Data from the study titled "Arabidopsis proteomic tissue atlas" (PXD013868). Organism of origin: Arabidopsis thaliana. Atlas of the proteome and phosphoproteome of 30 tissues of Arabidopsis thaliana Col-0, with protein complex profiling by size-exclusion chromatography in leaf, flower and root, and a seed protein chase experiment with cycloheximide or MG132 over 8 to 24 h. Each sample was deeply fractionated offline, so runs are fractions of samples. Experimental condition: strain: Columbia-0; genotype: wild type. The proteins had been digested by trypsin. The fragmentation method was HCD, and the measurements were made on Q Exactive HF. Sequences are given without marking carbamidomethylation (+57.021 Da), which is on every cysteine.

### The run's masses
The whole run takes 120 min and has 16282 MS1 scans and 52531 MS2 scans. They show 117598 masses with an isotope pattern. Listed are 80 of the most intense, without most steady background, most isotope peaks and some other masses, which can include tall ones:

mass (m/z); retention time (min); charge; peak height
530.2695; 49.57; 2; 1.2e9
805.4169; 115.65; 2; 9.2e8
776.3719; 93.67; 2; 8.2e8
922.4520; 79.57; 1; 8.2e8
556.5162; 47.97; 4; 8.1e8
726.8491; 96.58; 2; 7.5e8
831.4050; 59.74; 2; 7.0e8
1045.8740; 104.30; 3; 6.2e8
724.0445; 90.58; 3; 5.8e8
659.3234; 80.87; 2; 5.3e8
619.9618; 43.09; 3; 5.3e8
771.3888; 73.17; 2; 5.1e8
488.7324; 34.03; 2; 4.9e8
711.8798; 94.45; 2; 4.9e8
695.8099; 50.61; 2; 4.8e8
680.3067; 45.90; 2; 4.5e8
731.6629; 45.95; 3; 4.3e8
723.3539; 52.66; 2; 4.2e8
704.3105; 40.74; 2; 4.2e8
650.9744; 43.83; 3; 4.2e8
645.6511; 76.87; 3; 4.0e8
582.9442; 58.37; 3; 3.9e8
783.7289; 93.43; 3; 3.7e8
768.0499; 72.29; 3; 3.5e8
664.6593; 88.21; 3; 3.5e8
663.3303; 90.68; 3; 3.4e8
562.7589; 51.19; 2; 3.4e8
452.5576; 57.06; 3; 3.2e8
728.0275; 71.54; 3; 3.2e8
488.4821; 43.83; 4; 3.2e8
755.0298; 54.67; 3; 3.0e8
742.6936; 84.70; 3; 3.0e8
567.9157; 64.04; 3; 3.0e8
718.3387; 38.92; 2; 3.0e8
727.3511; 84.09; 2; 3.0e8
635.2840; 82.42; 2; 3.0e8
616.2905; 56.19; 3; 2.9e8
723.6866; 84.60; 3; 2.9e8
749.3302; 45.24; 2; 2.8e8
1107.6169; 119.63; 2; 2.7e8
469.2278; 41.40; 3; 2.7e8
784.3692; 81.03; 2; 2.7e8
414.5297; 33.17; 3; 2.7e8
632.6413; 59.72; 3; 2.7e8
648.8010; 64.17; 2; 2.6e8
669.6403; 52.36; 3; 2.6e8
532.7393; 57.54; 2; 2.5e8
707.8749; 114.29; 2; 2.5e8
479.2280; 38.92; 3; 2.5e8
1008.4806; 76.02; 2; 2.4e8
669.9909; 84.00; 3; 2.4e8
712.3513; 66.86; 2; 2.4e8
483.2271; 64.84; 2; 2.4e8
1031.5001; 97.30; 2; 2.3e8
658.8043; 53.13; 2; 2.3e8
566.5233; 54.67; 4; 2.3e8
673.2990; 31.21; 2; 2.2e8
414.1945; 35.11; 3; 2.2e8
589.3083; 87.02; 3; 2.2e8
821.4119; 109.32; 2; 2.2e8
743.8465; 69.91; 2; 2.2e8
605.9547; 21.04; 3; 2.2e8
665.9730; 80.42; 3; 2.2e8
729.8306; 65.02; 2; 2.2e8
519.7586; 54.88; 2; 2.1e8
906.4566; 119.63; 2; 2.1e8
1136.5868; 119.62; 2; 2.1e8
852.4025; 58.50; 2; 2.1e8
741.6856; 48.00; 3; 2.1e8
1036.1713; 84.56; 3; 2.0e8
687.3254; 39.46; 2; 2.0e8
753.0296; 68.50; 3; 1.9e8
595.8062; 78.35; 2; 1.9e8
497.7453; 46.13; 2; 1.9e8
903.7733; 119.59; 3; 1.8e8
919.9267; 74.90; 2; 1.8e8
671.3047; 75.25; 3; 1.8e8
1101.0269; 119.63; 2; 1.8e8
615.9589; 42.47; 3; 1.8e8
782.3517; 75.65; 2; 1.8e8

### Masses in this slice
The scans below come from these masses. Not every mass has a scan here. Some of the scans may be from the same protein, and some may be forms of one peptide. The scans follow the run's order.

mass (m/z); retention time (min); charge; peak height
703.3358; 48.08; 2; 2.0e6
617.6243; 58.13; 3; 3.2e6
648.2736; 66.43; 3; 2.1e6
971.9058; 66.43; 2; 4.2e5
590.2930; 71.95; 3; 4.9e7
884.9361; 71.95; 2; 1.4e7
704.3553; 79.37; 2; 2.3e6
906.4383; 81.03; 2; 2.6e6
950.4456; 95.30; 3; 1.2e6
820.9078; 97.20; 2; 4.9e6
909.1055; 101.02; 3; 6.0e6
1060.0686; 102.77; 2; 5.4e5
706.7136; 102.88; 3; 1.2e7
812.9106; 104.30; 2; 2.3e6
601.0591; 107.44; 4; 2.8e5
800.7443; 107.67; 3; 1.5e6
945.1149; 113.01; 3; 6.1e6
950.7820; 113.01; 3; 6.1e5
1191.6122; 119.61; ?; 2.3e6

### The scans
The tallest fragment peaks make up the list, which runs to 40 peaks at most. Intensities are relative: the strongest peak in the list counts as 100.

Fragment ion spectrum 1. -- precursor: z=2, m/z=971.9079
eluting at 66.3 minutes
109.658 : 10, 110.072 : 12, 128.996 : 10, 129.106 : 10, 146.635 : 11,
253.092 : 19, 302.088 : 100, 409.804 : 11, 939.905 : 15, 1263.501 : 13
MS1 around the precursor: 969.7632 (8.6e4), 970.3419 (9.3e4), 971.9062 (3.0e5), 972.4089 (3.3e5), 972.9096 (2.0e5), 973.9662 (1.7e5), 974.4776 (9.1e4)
Peak labels:
110.072	imm H
253.092	b2
939.905	prec-CH4SO^2+
1263.501	y10
Proposed sequence: HDEQAVTCEDFFAAM[Oxidation]R, possible, 60%
Source protein: Puromycin-sensitive aminopeptidase (MPA1, Q8H0S9), if the peptide is right

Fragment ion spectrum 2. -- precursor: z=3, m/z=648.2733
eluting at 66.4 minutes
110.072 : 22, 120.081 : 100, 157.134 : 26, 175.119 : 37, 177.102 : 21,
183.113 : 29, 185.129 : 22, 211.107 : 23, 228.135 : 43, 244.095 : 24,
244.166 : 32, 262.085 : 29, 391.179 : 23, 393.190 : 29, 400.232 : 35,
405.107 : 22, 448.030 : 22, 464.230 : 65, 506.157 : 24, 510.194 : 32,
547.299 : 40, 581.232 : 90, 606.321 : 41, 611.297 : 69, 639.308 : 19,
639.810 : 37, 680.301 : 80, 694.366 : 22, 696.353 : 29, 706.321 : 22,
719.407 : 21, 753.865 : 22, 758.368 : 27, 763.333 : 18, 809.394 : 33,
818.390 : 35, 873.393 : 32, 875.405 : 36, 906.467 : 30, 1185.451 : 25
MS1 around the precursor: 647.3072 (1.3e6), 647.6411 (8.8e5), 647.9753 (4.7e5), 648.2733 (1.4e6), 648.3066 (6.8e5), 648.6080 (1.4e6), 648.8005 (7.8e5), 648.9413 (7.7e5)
Peak labels:
110.072	imm H
120.081	imm F
175.119	y1
262.085	internal-TC
391.179	b7^2+
393.190	y3
400.232	y4-CH4SO
405.107	internal-CED
464.230	y4
506.157	internal-TCED
510.194	b4
547.299	y5-CH4SO
581.232	b5
611.297	y5
680.301	b6
694.366	y6-CH4SO
758.368	y6
763.333	b7-H2O
809.394	y7-CH4SO
873.393	y7
1185.451	b10
Proposed sequence: HDEQAVTCEDFFAAM[Oxidation]R, confident, 99%
Source protein: Puromycin-sensitive aminopeptidase (MPA1, Q8H0S9)

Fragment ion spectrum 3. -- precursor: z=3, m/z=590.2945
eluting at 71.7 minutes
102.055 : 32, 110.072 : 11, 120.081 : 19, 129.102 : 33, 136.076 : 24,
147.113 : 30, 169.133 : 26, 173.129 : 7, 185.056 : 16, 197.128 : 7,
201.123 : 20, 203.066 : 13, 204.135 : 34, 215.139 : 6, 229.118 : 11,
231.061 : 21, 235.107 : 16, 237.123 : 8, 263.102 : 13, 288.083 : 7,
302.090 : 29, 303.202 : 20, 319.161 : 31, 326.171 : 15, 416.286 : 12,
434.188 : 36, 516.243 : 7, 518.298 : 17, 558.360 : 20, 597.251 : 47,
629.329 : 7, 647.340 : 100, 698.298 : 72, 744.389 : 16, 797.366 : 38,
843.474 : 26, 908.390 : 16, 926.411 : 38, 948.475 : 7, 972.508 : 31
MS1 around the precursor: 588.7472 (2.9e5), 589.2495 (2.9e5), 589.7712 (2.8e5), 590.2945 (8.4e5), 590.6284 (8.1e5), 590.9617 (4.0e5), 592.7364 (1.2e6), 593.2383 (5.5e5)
Peak labels:
102.055	imm E
120.081	imm F
129.102	y1-H2O
136.076	imm Y
147.113	y1
169.133	internal-PV-CO
173.129	internal-VT-CO
197.128	internal-PV
201.123	internal-VT
203.066	internal-DD-CO
204.135	y2
229.118	internal-VE
231.061	internal-DD
288.083	internal-DDG
319.161	y3
326.171	internal-EPV
434.188	y4
518.298	b4
597.251	y5
629.329	b5-H2O
647.340	b5
698.298	y6
744.389	b6
797.366	y7
926.411	y8
972.508	b8
Proposed sequence: KFEIEPVEVTYDDGK, confident, 99%
Source protein: Phenylalanine--tRNA ligase beta subunit, cytoplasmic (At1g72550, Q9SGE9)

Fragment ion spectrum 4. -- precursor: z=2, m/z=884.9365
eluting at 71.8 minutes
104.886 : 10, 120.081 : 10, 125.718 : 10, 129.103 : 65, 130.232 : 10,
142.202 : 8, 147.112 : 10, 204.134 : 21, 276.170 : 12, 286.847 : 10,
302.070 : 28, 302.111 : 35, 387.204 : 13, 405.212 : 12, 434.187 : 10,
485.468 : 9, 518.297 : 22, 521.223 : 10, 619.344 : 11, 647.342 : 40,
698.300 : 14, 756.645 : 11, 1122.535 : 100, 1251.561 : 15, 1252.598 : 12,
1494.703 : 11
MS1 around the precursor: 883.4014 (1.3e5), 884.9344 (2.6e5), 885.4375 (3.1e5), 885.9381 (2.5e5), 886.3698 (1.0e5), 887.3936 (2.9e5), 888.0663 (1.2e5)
Same neutral mass as scan 3, in a different charge state and at about the same time. Recurring here: scan 3's b4, b5, y1, y2, y4 and y6.
Peak labels:
120.081	imm F
129.103	y1-H2O
147.112	y1
204.134	y2
276.170	b2
387.204	b3-H2O
405.212	b3
434.187	y4
518.297	b4
619.344	a5
647.342	b5
698.300	y6
1122.535	y10
1251.561	y11
Proposed sequence: KFEIEPVEVTYDDGK, confident, 99%
Source protein: Phenylalanine--tRNA ligase beta subunit, cytoplasmic (At1g72550, Q9SGE9)

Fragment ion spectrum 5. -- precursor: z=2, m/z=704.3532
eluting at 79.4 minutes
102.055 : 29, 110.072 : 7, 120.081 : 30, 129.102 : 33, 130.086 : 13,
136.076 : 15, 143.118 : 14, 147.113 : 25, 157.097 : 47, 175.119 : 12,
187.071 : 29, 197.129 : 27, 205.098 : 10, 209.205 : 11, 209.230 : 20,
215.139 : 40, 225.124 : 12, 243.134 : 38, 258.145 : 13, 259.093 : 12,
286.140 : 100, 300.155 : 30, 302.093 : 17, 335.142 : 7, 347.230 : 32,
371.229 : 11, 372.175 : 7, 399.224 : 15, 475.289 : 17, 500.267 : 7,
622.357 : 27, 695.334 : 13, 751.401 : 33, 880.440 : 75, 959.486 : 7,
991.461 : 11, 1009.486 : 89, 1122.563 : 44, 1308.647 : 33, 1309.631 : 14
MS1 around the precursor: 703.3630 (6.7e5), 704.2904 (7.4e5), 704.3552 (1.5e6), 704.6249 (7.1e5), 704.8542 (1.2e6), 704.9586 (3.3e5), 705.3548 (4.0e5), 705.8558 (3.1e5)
Peak labels:
102.055	imm E
120.081	imm F
129.102	a2
130.086	y1-NH3
147.113	y1
157.097	b2
187.071	internal-GE
215.139	internal-EL-CO
225.124	internal-EL-H2O
243.134	internal-EL
258.145	a3
259.093	internal-EE
286.140	b3
300.155	internal-GEL
347.230	y3
371.229	a4
372.175	internal-ELE
399.224	b4
475.289	y4
622.357	y5
751.401	y6
880.440	y7
1009.486	y8
1122.563	y9
Proposed sequence: VGELEEEFQSIK, confident, 99%
Source protein: BTB/POZ domain-containing protein At3g44820 (At3g44820, Q9FYC8)

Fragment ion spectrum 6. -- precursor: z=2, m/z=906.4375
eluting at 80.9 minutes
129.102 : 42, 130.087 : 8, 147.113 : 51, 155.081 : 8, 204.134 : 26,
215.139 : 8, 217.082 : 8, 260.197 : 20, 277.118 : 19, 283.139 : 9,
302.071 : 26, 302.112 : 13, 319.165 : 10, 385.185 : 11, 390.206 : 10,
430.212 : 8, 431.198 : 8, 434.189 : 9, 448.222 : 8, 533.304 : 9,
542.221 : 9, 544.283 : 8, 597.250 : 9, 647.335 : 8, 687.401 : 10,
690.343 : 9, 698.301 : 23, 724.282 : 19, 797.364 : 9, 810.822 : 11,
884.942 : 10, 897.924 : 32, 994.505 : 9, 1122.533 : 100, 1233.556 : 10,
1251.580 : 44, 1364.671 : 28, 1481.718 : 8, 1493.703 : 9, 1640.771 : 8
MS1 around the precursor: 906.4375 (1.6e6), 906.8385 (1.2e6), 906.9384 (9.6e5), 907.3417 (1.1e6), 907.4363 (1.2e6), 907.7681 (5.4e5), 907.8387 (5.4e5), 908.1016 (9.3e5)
Against scan 3, the neutral mass is about 43.00 Da heavier. Shared peaks include scan 3's y1, y2, y3, y4, y5, y6 and y7. Shifted by that mass: scan 3's b5 to 690.343.
Peak labels:
129.102	y1-H2O
130.087	y1-NH3
147.113	y1
204.134	y2
277.118	internal-FE
319.165	y3
390.206	internal-FEI
430.212	b3-H2O
431.198	b3-NH3
434.189	y4
448.222	b3
544.283	b4-NH3
597.250	y5
690.343	b5
698.301	y6
797.364	y7
897.924	prec-NH3^2+
1122.533	y10
1233.556	y11-H2O
1251.580	y11
1364.671	y12
1493.703	b12
1640.771	y14
Proposed sequence: [Carbamyl]-KFEIEPVEVTYDDGK, probable, 90%
Source protein: Phenylalanine--tRNA ligase beta subunit, cytoplasmic (At1g72550, Q9SGE9)

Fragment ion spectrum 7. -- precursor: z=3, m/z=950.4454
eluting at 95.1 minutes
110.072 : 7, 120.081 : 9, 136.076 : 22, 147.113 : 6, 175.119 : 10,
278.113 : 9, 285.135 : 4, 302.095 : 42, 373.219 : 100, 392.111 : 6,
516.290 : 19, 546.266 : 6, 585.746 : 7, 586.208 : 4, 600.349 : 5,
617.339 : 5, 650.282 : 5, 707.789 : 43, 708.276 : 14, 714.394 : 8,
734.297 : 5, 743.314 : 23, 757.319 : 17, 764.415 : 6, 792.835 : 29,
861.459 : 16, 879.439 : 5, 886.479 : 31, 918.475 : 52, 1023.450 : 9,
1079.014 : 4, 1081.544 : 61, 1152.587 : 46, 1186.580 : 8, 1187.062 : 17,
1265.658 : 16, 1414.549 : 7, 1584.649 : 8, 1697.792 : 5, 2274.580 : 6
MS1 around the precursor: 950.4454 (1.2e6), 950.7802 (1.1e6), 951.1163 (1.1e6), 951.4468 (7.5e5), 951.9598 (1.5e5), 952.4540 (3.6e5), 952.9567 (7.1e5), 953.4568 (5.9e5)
Peak labels:
110.072	imm H
120.081	imm F
136.076	imm Y
175.119	y1
373.219	y3
392.111	internal-M[Oxidation]ED
585.746	b10^2+
600.349	y5
650.282	b11^2+
707.789	b12^2+
714.394	y6
757.319	b13^2+
792.835	b14^2+
861.459	y7
918.475	y8
1023.450	b9
1081.544	y9
1152.587	y10
1265.658	y11
1414.549	b12
1584.649	b14
Proposed sequence: SDVLHPCDVM[Oxidation]EDVAIAYGFNNIPTR, confident, 99%
Source protein: Phenylalanine--tRNA ligase beta subunit, cytoplasmic (At1g72550, Q9SGE9)

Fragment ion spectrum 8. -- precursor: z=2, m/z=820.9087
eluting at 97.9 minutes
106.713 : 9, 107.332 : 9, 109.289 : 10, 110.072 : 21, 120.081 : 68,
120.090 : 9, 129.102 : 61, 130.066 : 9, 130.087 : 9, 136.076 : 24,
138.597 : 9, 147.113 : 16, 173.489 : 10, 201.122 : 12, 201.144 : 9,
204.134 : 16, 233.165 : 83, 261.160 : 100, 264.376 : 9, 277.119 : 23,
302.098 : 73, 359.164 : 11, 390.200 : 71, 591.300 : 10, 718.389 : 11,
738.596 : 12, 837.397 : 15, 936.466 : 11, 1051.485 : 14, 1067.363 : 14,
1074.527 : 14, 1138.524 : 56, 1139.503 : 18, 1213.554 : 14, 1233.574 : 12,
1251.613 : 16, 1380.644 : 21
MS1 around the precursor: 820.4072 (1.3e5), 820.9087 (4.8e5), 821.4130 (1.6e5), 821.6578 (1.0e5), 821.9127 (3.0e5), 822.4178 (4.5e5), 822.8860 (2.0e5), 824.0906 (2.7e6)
Peak labels:
120.081	imm F
129.102	y1-H2O
130.087	y1-NH3
147.113	y1
201.122	internal-IS
233.165	a2
261.160	b2
277.119	internal-FE
390.200	b3
591.300	y5
837.397	y7
936.466	y8
1051.485	y9
1074.527	y10-CH4SO
1138.524	y10
1251.613	y11
1380.644	y12
Proposed sequence: IFEISDVVM[Oxidation]LDESK, confident, 99%
Source protein: Phenylalanine--tRNA ligase beta subunit, cytoplasmic (At1g72550, Q9SGE9)

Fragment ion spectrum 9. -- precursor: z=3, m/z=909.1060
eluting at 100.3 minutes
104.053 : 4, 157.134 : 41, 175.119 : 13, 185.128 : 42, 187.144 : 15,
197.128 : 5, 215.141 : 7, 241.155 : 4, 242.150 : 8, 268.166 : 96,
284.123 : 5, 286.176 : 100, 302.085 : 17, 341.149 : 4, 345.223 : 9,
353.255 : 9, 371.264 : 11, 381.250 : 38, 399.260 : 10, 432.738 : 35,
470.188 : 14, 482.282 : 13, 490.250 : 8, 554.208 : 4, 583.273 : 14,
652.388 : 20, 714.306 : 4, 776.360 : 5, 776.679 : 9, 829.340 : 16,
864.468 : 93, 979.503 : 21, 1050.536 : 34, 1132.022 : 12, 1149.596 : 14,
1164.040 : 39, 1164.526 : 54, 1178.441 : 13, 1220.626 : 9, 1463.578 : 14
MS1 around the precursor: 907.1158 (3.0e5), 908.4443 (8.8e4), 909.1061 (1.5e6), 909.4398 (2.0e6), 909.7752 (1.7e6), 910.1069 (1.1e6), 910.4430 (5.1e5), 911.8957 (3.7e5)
Peak labels:
104.053	imm M
157.134	a2
175.119	y1
185.128	b2
187.144	internal-IT-CO
197.128	internal-IT-H2O
215.141	internal-IT
242.150	internal-AVA
268.166	b3-H2O
284.123	internal-PGE
286.176	b3
345.223	y3
371.264	a4
381.250	b4-H2O
399.260	b4
432.738	y8^2+
470.188	internal-PGEGE
482.282	y4
490.250	y9^2+
583.273	internal-PGEGEI
652.388	y6
864.468	y8
979.503	y9
1050.536	y10
1149.596	y11
1220.626	y12
Proposed sequence: AITLPGEGEIMDM[Oxidation]MAVADPDAVHAVR, unlikely, 30%; else AITLPGEGEIMDMM[Oxidation]AVADPDAVHAVR, unlikely, 30%; else AITLPGEGEIM[Oxidation]DMMAVADPDAVHAVR, unlikely, 25%
Source protein: Puromycin-sensitive aminopeptidase (MPA1, Q8H0S9)

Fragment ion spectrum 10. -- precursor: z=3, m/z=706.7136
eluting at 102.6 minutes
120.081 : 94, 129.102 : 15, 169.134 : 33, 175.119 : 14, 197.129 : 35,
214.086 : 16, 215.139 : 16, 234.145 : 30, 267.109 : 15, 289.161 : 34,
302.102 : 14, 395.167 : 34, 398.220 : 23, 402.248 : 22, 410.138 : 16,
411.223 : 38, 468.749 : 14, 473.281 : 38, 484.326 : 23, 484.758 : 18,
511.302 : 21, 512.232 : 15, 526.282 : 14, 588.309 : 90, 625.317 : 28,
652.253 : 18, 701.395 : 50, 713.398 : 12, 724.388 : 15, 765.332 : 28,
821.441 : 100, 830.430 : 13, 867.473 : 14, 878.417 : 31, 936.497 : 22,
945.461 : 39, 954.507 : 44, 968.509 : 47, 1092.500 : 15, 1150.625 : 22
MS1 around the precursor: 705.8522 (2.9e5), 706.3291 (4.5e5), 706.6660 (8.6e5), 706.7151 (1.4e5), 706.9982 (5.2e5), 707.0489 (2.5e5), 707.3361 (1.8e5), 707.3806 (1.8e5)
Peak labels:
120.081	imm F
129.102	y1-H2O
169.134	internal-PV-CO
197.129	internal-PV
234.145	y2
398.220	b3
411.223	y7^2+
468.749	b8-H2O^2+
484.758	y8^2+
511.302	b4
512.232	y4
526.282	b9^2+
625.317	y5
724.388	y6
821.441	y7
867.473	b7
936.497	b8-H2O
954.507	b8
968.509	y8
1150.625	b10
Proposed sequence: FLHIIENSPVFPVLYDSK, confident, 99%
Source protein: Phenylalanine--tRNA ligase beta subunit, cytoplasmic (At1g72550, Q9SGE9)
Probably co-isolated: EHQPCIIFM[Oxidation]DEIDAIGGR, charge 3, m/z 706.33; its peaks: y1 175.119, b2 267.109, y3 289.161, b3 395.167, y4 402.248, y5 473.281, y6 588.309, b5 652.253, y7 701.395, b6 765.332, b7 878.417, y9 945.461, y10 1092.500

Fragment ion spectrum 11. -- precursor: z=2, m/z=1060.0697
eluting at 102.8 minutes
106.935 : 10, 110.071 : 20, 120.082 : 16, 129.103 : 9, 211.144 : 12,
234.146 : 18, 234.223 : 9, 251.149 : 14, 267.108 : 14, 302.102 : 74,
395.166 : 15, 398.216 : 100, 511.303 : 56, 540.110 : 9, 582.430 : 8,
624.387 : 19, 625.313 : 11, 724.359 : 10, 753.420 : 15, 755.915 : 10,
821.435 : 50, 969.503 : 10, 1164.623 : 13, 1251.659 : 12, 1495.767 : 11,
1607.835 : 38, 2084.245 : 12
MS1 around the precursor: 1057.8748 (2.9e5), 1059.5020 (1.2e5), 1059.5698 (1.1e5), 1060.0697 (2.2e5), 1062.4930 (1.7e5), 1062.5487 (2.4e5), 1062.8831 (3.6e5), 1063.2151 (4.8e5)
Peak labels:
110.071	imm H
120.082	imm F
129.103	y1-H2O
234.146	y2
251.149	internal-LH
398.216	b3
511.303	b4
624.387	b5
625.313	y5
753.420	b6
821.435	y7
1164.623	y10
1251.659	y11
1607.835	y14
Proposed sequence: FLHIIENSPVFPVLYDSK as its M+1 isotope, confident, 99%
Source protein: Phenylalanine--tRNA ligase beta subunit, cytoplasmic (At1g72550, Q9SGE9)

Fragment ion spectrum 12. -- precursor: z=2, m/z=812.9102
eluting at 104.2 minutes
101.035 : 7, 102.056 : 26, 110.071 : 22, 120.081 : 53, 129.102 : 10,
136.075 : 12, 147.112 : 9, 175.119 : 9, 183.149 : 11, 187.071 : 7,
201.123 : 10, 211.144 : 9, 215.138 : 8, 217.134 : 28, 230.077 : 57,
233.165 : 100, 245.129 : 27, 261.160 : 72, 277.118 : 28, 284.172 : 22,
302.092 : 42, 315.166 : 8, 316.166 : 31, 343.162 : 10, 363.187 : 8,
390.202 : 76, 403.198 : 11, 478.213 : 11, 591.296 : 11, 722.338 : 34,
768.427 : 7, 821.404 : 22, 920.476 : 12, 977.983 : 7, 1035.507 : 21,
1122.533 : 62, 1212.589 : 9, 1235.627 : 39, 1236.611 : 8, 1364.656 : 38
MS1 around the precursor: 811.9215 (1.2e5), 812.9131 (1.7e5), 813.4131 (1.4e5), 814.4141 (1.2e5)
Against scan 8, this peptide measures about 16.00 Da lighter. The peaks in common include that scan's b2, b3, y1 and y5. Shifted by that mass: scan 8's y7 to 821.404, y8 to 920.476, y9 to 1035.507, y10 to 1122.533, y11 to 1235.627.
Peak labels:
102.056	imm E
120.081	imm F
129.102	y1-H2O
147.112	y1
201.123	internal-IS
233.165	a2
261.160	b2
277.118	internal-FE
363.187	y3
390.202	b3
478.213	y4
591.296	y5
722.338	y6
821.404	y7
920.476	y8
1035.507	y9
1122.533	y10
1235.627	y11
1364.656	y12
Proposed sequence: IFEISDVVMLDESK, confident, 99%
Source protein: Phenylalanine--tRNA ligase beta subunit, cytoplasmic (At1g72550, Q9SGE9)

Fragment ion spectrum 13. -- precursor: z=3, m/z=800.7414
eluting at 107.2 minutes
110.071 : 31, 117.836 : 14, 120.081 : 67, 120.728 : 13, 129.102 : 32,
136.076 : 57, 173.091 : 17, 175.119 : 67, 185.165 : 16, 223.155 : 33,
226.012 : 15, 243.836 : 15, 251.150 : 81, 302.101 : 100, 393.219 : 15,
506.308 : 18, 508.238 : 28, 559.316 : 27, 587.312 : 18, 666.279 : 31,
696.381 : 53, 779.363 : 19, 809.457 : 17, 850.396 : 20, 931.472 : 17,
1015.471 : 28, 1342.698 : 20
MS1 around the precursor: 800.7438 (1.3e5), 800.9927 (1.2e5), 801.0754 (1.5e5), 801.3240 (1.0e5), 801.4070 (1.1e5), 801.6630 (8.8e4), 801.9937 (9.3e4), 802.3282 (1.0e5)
Peak labels:
110.071	imm H
120.081	imm F
136.076	imm Y
173.091	internal-AT
175.119	y1
223.155	a2
251.150	b2
393.219	b4
506.308	b5
559.316	y5
696.381	y6
809.457	y7
1342.698	y12
Proposed sequence: HLAALYCGATSGFELIHGLVDR, probable, 90%
Source protein: Phenylalanine--tRNA ligase beta subunit, cytoplasmic (At1g72550, Q9SGE9)

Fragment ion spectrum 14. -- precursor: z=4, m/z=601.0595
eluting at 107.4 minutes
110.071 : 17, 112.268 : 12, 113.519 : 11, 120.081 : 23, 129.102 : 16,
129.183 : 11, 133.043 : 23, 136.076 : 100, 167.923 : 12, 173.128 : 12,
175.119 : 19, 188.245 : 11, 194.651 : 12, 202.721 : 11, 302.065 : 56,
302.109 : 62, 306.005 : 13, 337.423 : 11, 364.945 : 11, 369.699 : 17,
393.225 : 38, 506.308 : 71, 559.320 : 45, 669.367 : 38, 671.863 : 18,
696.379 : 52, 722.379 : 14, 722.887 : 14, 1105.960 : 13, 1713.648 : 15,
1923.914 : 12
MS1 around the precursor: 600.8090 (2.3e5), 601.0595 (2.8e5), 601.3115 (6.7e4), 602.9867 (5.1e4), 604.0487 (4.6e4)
Peak labels:
110.071	imm H
120.081	imm F
133.043	imm C(cam)
136.076	imm Y
175.119	y1
393.225	b4
506.308	b5
559.320	y5
669.367	b6
671.863	y12^2+
696.379	y6
722.379	y13^2+
722.887	y13^2+ isotope
Proposed sequence: HLAALYCGATSGFELIHGLVDR as its M+1 isotope, probable, 90%
Source protein: Phenylalanine--tRNA ligase beta subunit, cytoplasmic (At1g72550, Q9SGE9)

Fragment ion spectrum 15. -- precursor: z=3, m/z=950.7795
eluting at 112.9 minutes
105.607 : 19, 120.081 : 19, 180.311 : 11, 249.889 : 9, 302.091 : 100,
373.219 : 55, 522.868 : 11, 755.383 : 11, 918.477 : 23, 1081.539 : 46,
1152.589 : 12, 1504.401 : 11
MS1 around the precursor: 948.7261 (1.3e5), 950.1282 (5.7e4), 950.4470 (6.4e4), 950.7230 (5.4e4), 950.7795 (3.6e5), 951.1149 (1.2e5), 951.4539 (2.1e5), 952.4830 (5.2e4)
Peak labels:
120.081	imm F
373.219	y3
918.477	y8
1081.539	y9
1152.589	y10
Proposed sequence: SDVLHPCDVM[Oxidation]EDVAIAYGFNNIPTR as its M+1 isotope, possible, 60%
Source protein: Phenylalanine--tRNA ligase beta subunit, cytoplasmic (At1g72550, Q9SGE9), if the peptide is right

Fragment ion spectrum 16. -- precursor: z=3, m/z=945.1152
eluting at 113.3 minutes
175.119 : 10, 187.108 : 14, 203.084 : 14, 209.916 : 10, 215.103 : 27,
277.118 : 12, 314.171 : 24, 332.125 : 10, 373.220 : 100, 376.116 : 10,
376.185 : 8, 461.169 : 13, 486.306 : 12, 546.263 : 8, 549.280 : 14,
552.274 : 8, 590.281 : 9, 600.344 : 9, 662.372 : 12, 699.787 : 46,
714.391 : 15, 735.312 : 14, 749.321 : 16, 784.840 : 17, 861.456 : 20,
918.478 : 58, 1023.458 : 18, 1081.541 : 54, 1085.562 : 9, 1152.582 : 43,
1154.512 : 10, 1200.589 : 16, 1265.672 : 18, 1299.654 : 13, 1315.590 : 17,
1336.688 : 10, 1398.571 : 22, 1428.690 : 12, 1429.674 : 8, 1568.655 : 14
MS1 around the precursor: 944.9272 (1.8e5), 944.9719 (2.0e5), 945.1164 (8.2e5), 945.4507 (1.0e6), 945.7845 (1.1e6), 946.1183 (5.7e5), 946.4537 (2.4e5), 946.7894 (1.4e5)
Against scan 7, this peptide measures about 15.99 Da lighter. Shared peaks include that scan's y3, y5, y6, y7, y8, y9, y10 and y11. Moved by the same mass, divided by the ion's charge: scan 7's b12 to 1398.571, b12^2+ to 699.787, b13^2+ to 749.321, b14 to 1568.655, b14^2+ to 784.840.
Peak labels:
175.119	y1
187.108	internal-DV-CO
215.103	internal-DV
373.220	y3
376.116	internal-MED
486.306	y4
552.274	b5
600.344	y5
699.787	b12^2+
714.391	y6
749.321	b13^2+
784.840	b14^2+
861.456	y7
918.478	y8
1023.458	b9
1081.541	y9
1152.582	y10
1154.512	b10
1265.672	y11
1336.688	y12
1398.571	b12
1568.655	b14
Proposed sequence: SDVLHPCDVMEDVAIAYGFNNIPTR, confident, 98%
Source protein: Phenylalanine--tRNA ligase beta subunit, cytoplasmic (At1g72550, Q9SGE9)

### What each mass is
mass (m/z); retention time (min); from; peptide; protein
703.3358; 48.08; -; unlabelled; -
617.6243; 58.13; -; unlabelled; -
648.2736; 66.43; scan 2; HDEQAVTCEDFFAAM[Oxidation]R; MPA1
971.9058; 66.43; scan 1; HDEQAVTCEDFFAAM[Oxidation]R (uncertain); MPA1, if the peptide is right
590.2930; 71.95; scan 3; KFEIEPVEVTYDDGK; At1g72550
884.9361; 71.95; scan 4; KFEIEPVEVTYDDGK; At1g72550
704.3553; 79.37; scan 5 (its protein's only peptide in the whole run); VGELEEEFQSIK; At3g44820 (rests on one peptide)
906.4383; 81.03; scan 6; [Carbamyl]-KFEIEPVEVTYDDGK; At1g72550
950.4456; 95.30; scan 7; SDVLHPCDVM[Oxidation]EDVAIAYGFNNIPTR; At1g72550
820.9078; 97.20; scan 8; IFEISDVVM[Oxidation]LDESK; At1g72550
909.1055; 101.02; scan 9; AITLPGEGEIMDM[Oxidation]MAVADPDAVHAVR (site uncertain); MPA1
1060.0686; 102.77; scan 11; FLHIIENSPVFPVLYDSK as its M+1 isotope; At1g72550
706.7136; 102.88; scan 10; FLHIIENSPVFPVLYDSK; At1g72550
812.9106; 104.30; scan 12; IFEISDVVMLDESK; At1g72550
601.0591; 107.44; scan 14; HLAALYCGATSGFELIHGLVDR as its M+1 isotope; At1g72550
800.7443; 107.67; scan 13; HLAALYCGATSGFELIHGLVDR; At1g72550
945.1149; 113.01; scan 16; SDVLHPCDVMEDVAIAYGFNNIPTR; At1g72550
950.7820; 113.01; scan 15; SDVLHPCDVM[Oxidation]EDVAIAYGFNNIPTR as its M+1 isotope (uncertain); At1g72550, if the peptide is right
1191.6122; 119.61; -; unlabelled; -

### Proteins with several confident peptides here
- Scans 2 and 9: 2 peptides of Puromycin-sensitive aminopeptidase (MPA1, Q8H0S9). These scans cover residues 415-430 and 628-653 of its 883 residues. Scan 1 may belong here too.
- Scans 3, 4, 6, 7, 8, 10, 11, 12, 13, 14 and 16: 5 peptides of Phenylalanine--tRNA ligase beta subunit, cytoplasmic (At1g72550, Q9SGE9). These scans cover residues 211-228, 282-296, 360-384, 474-487 and 496-517 of its 598 residues. Scan 15 may belong here too.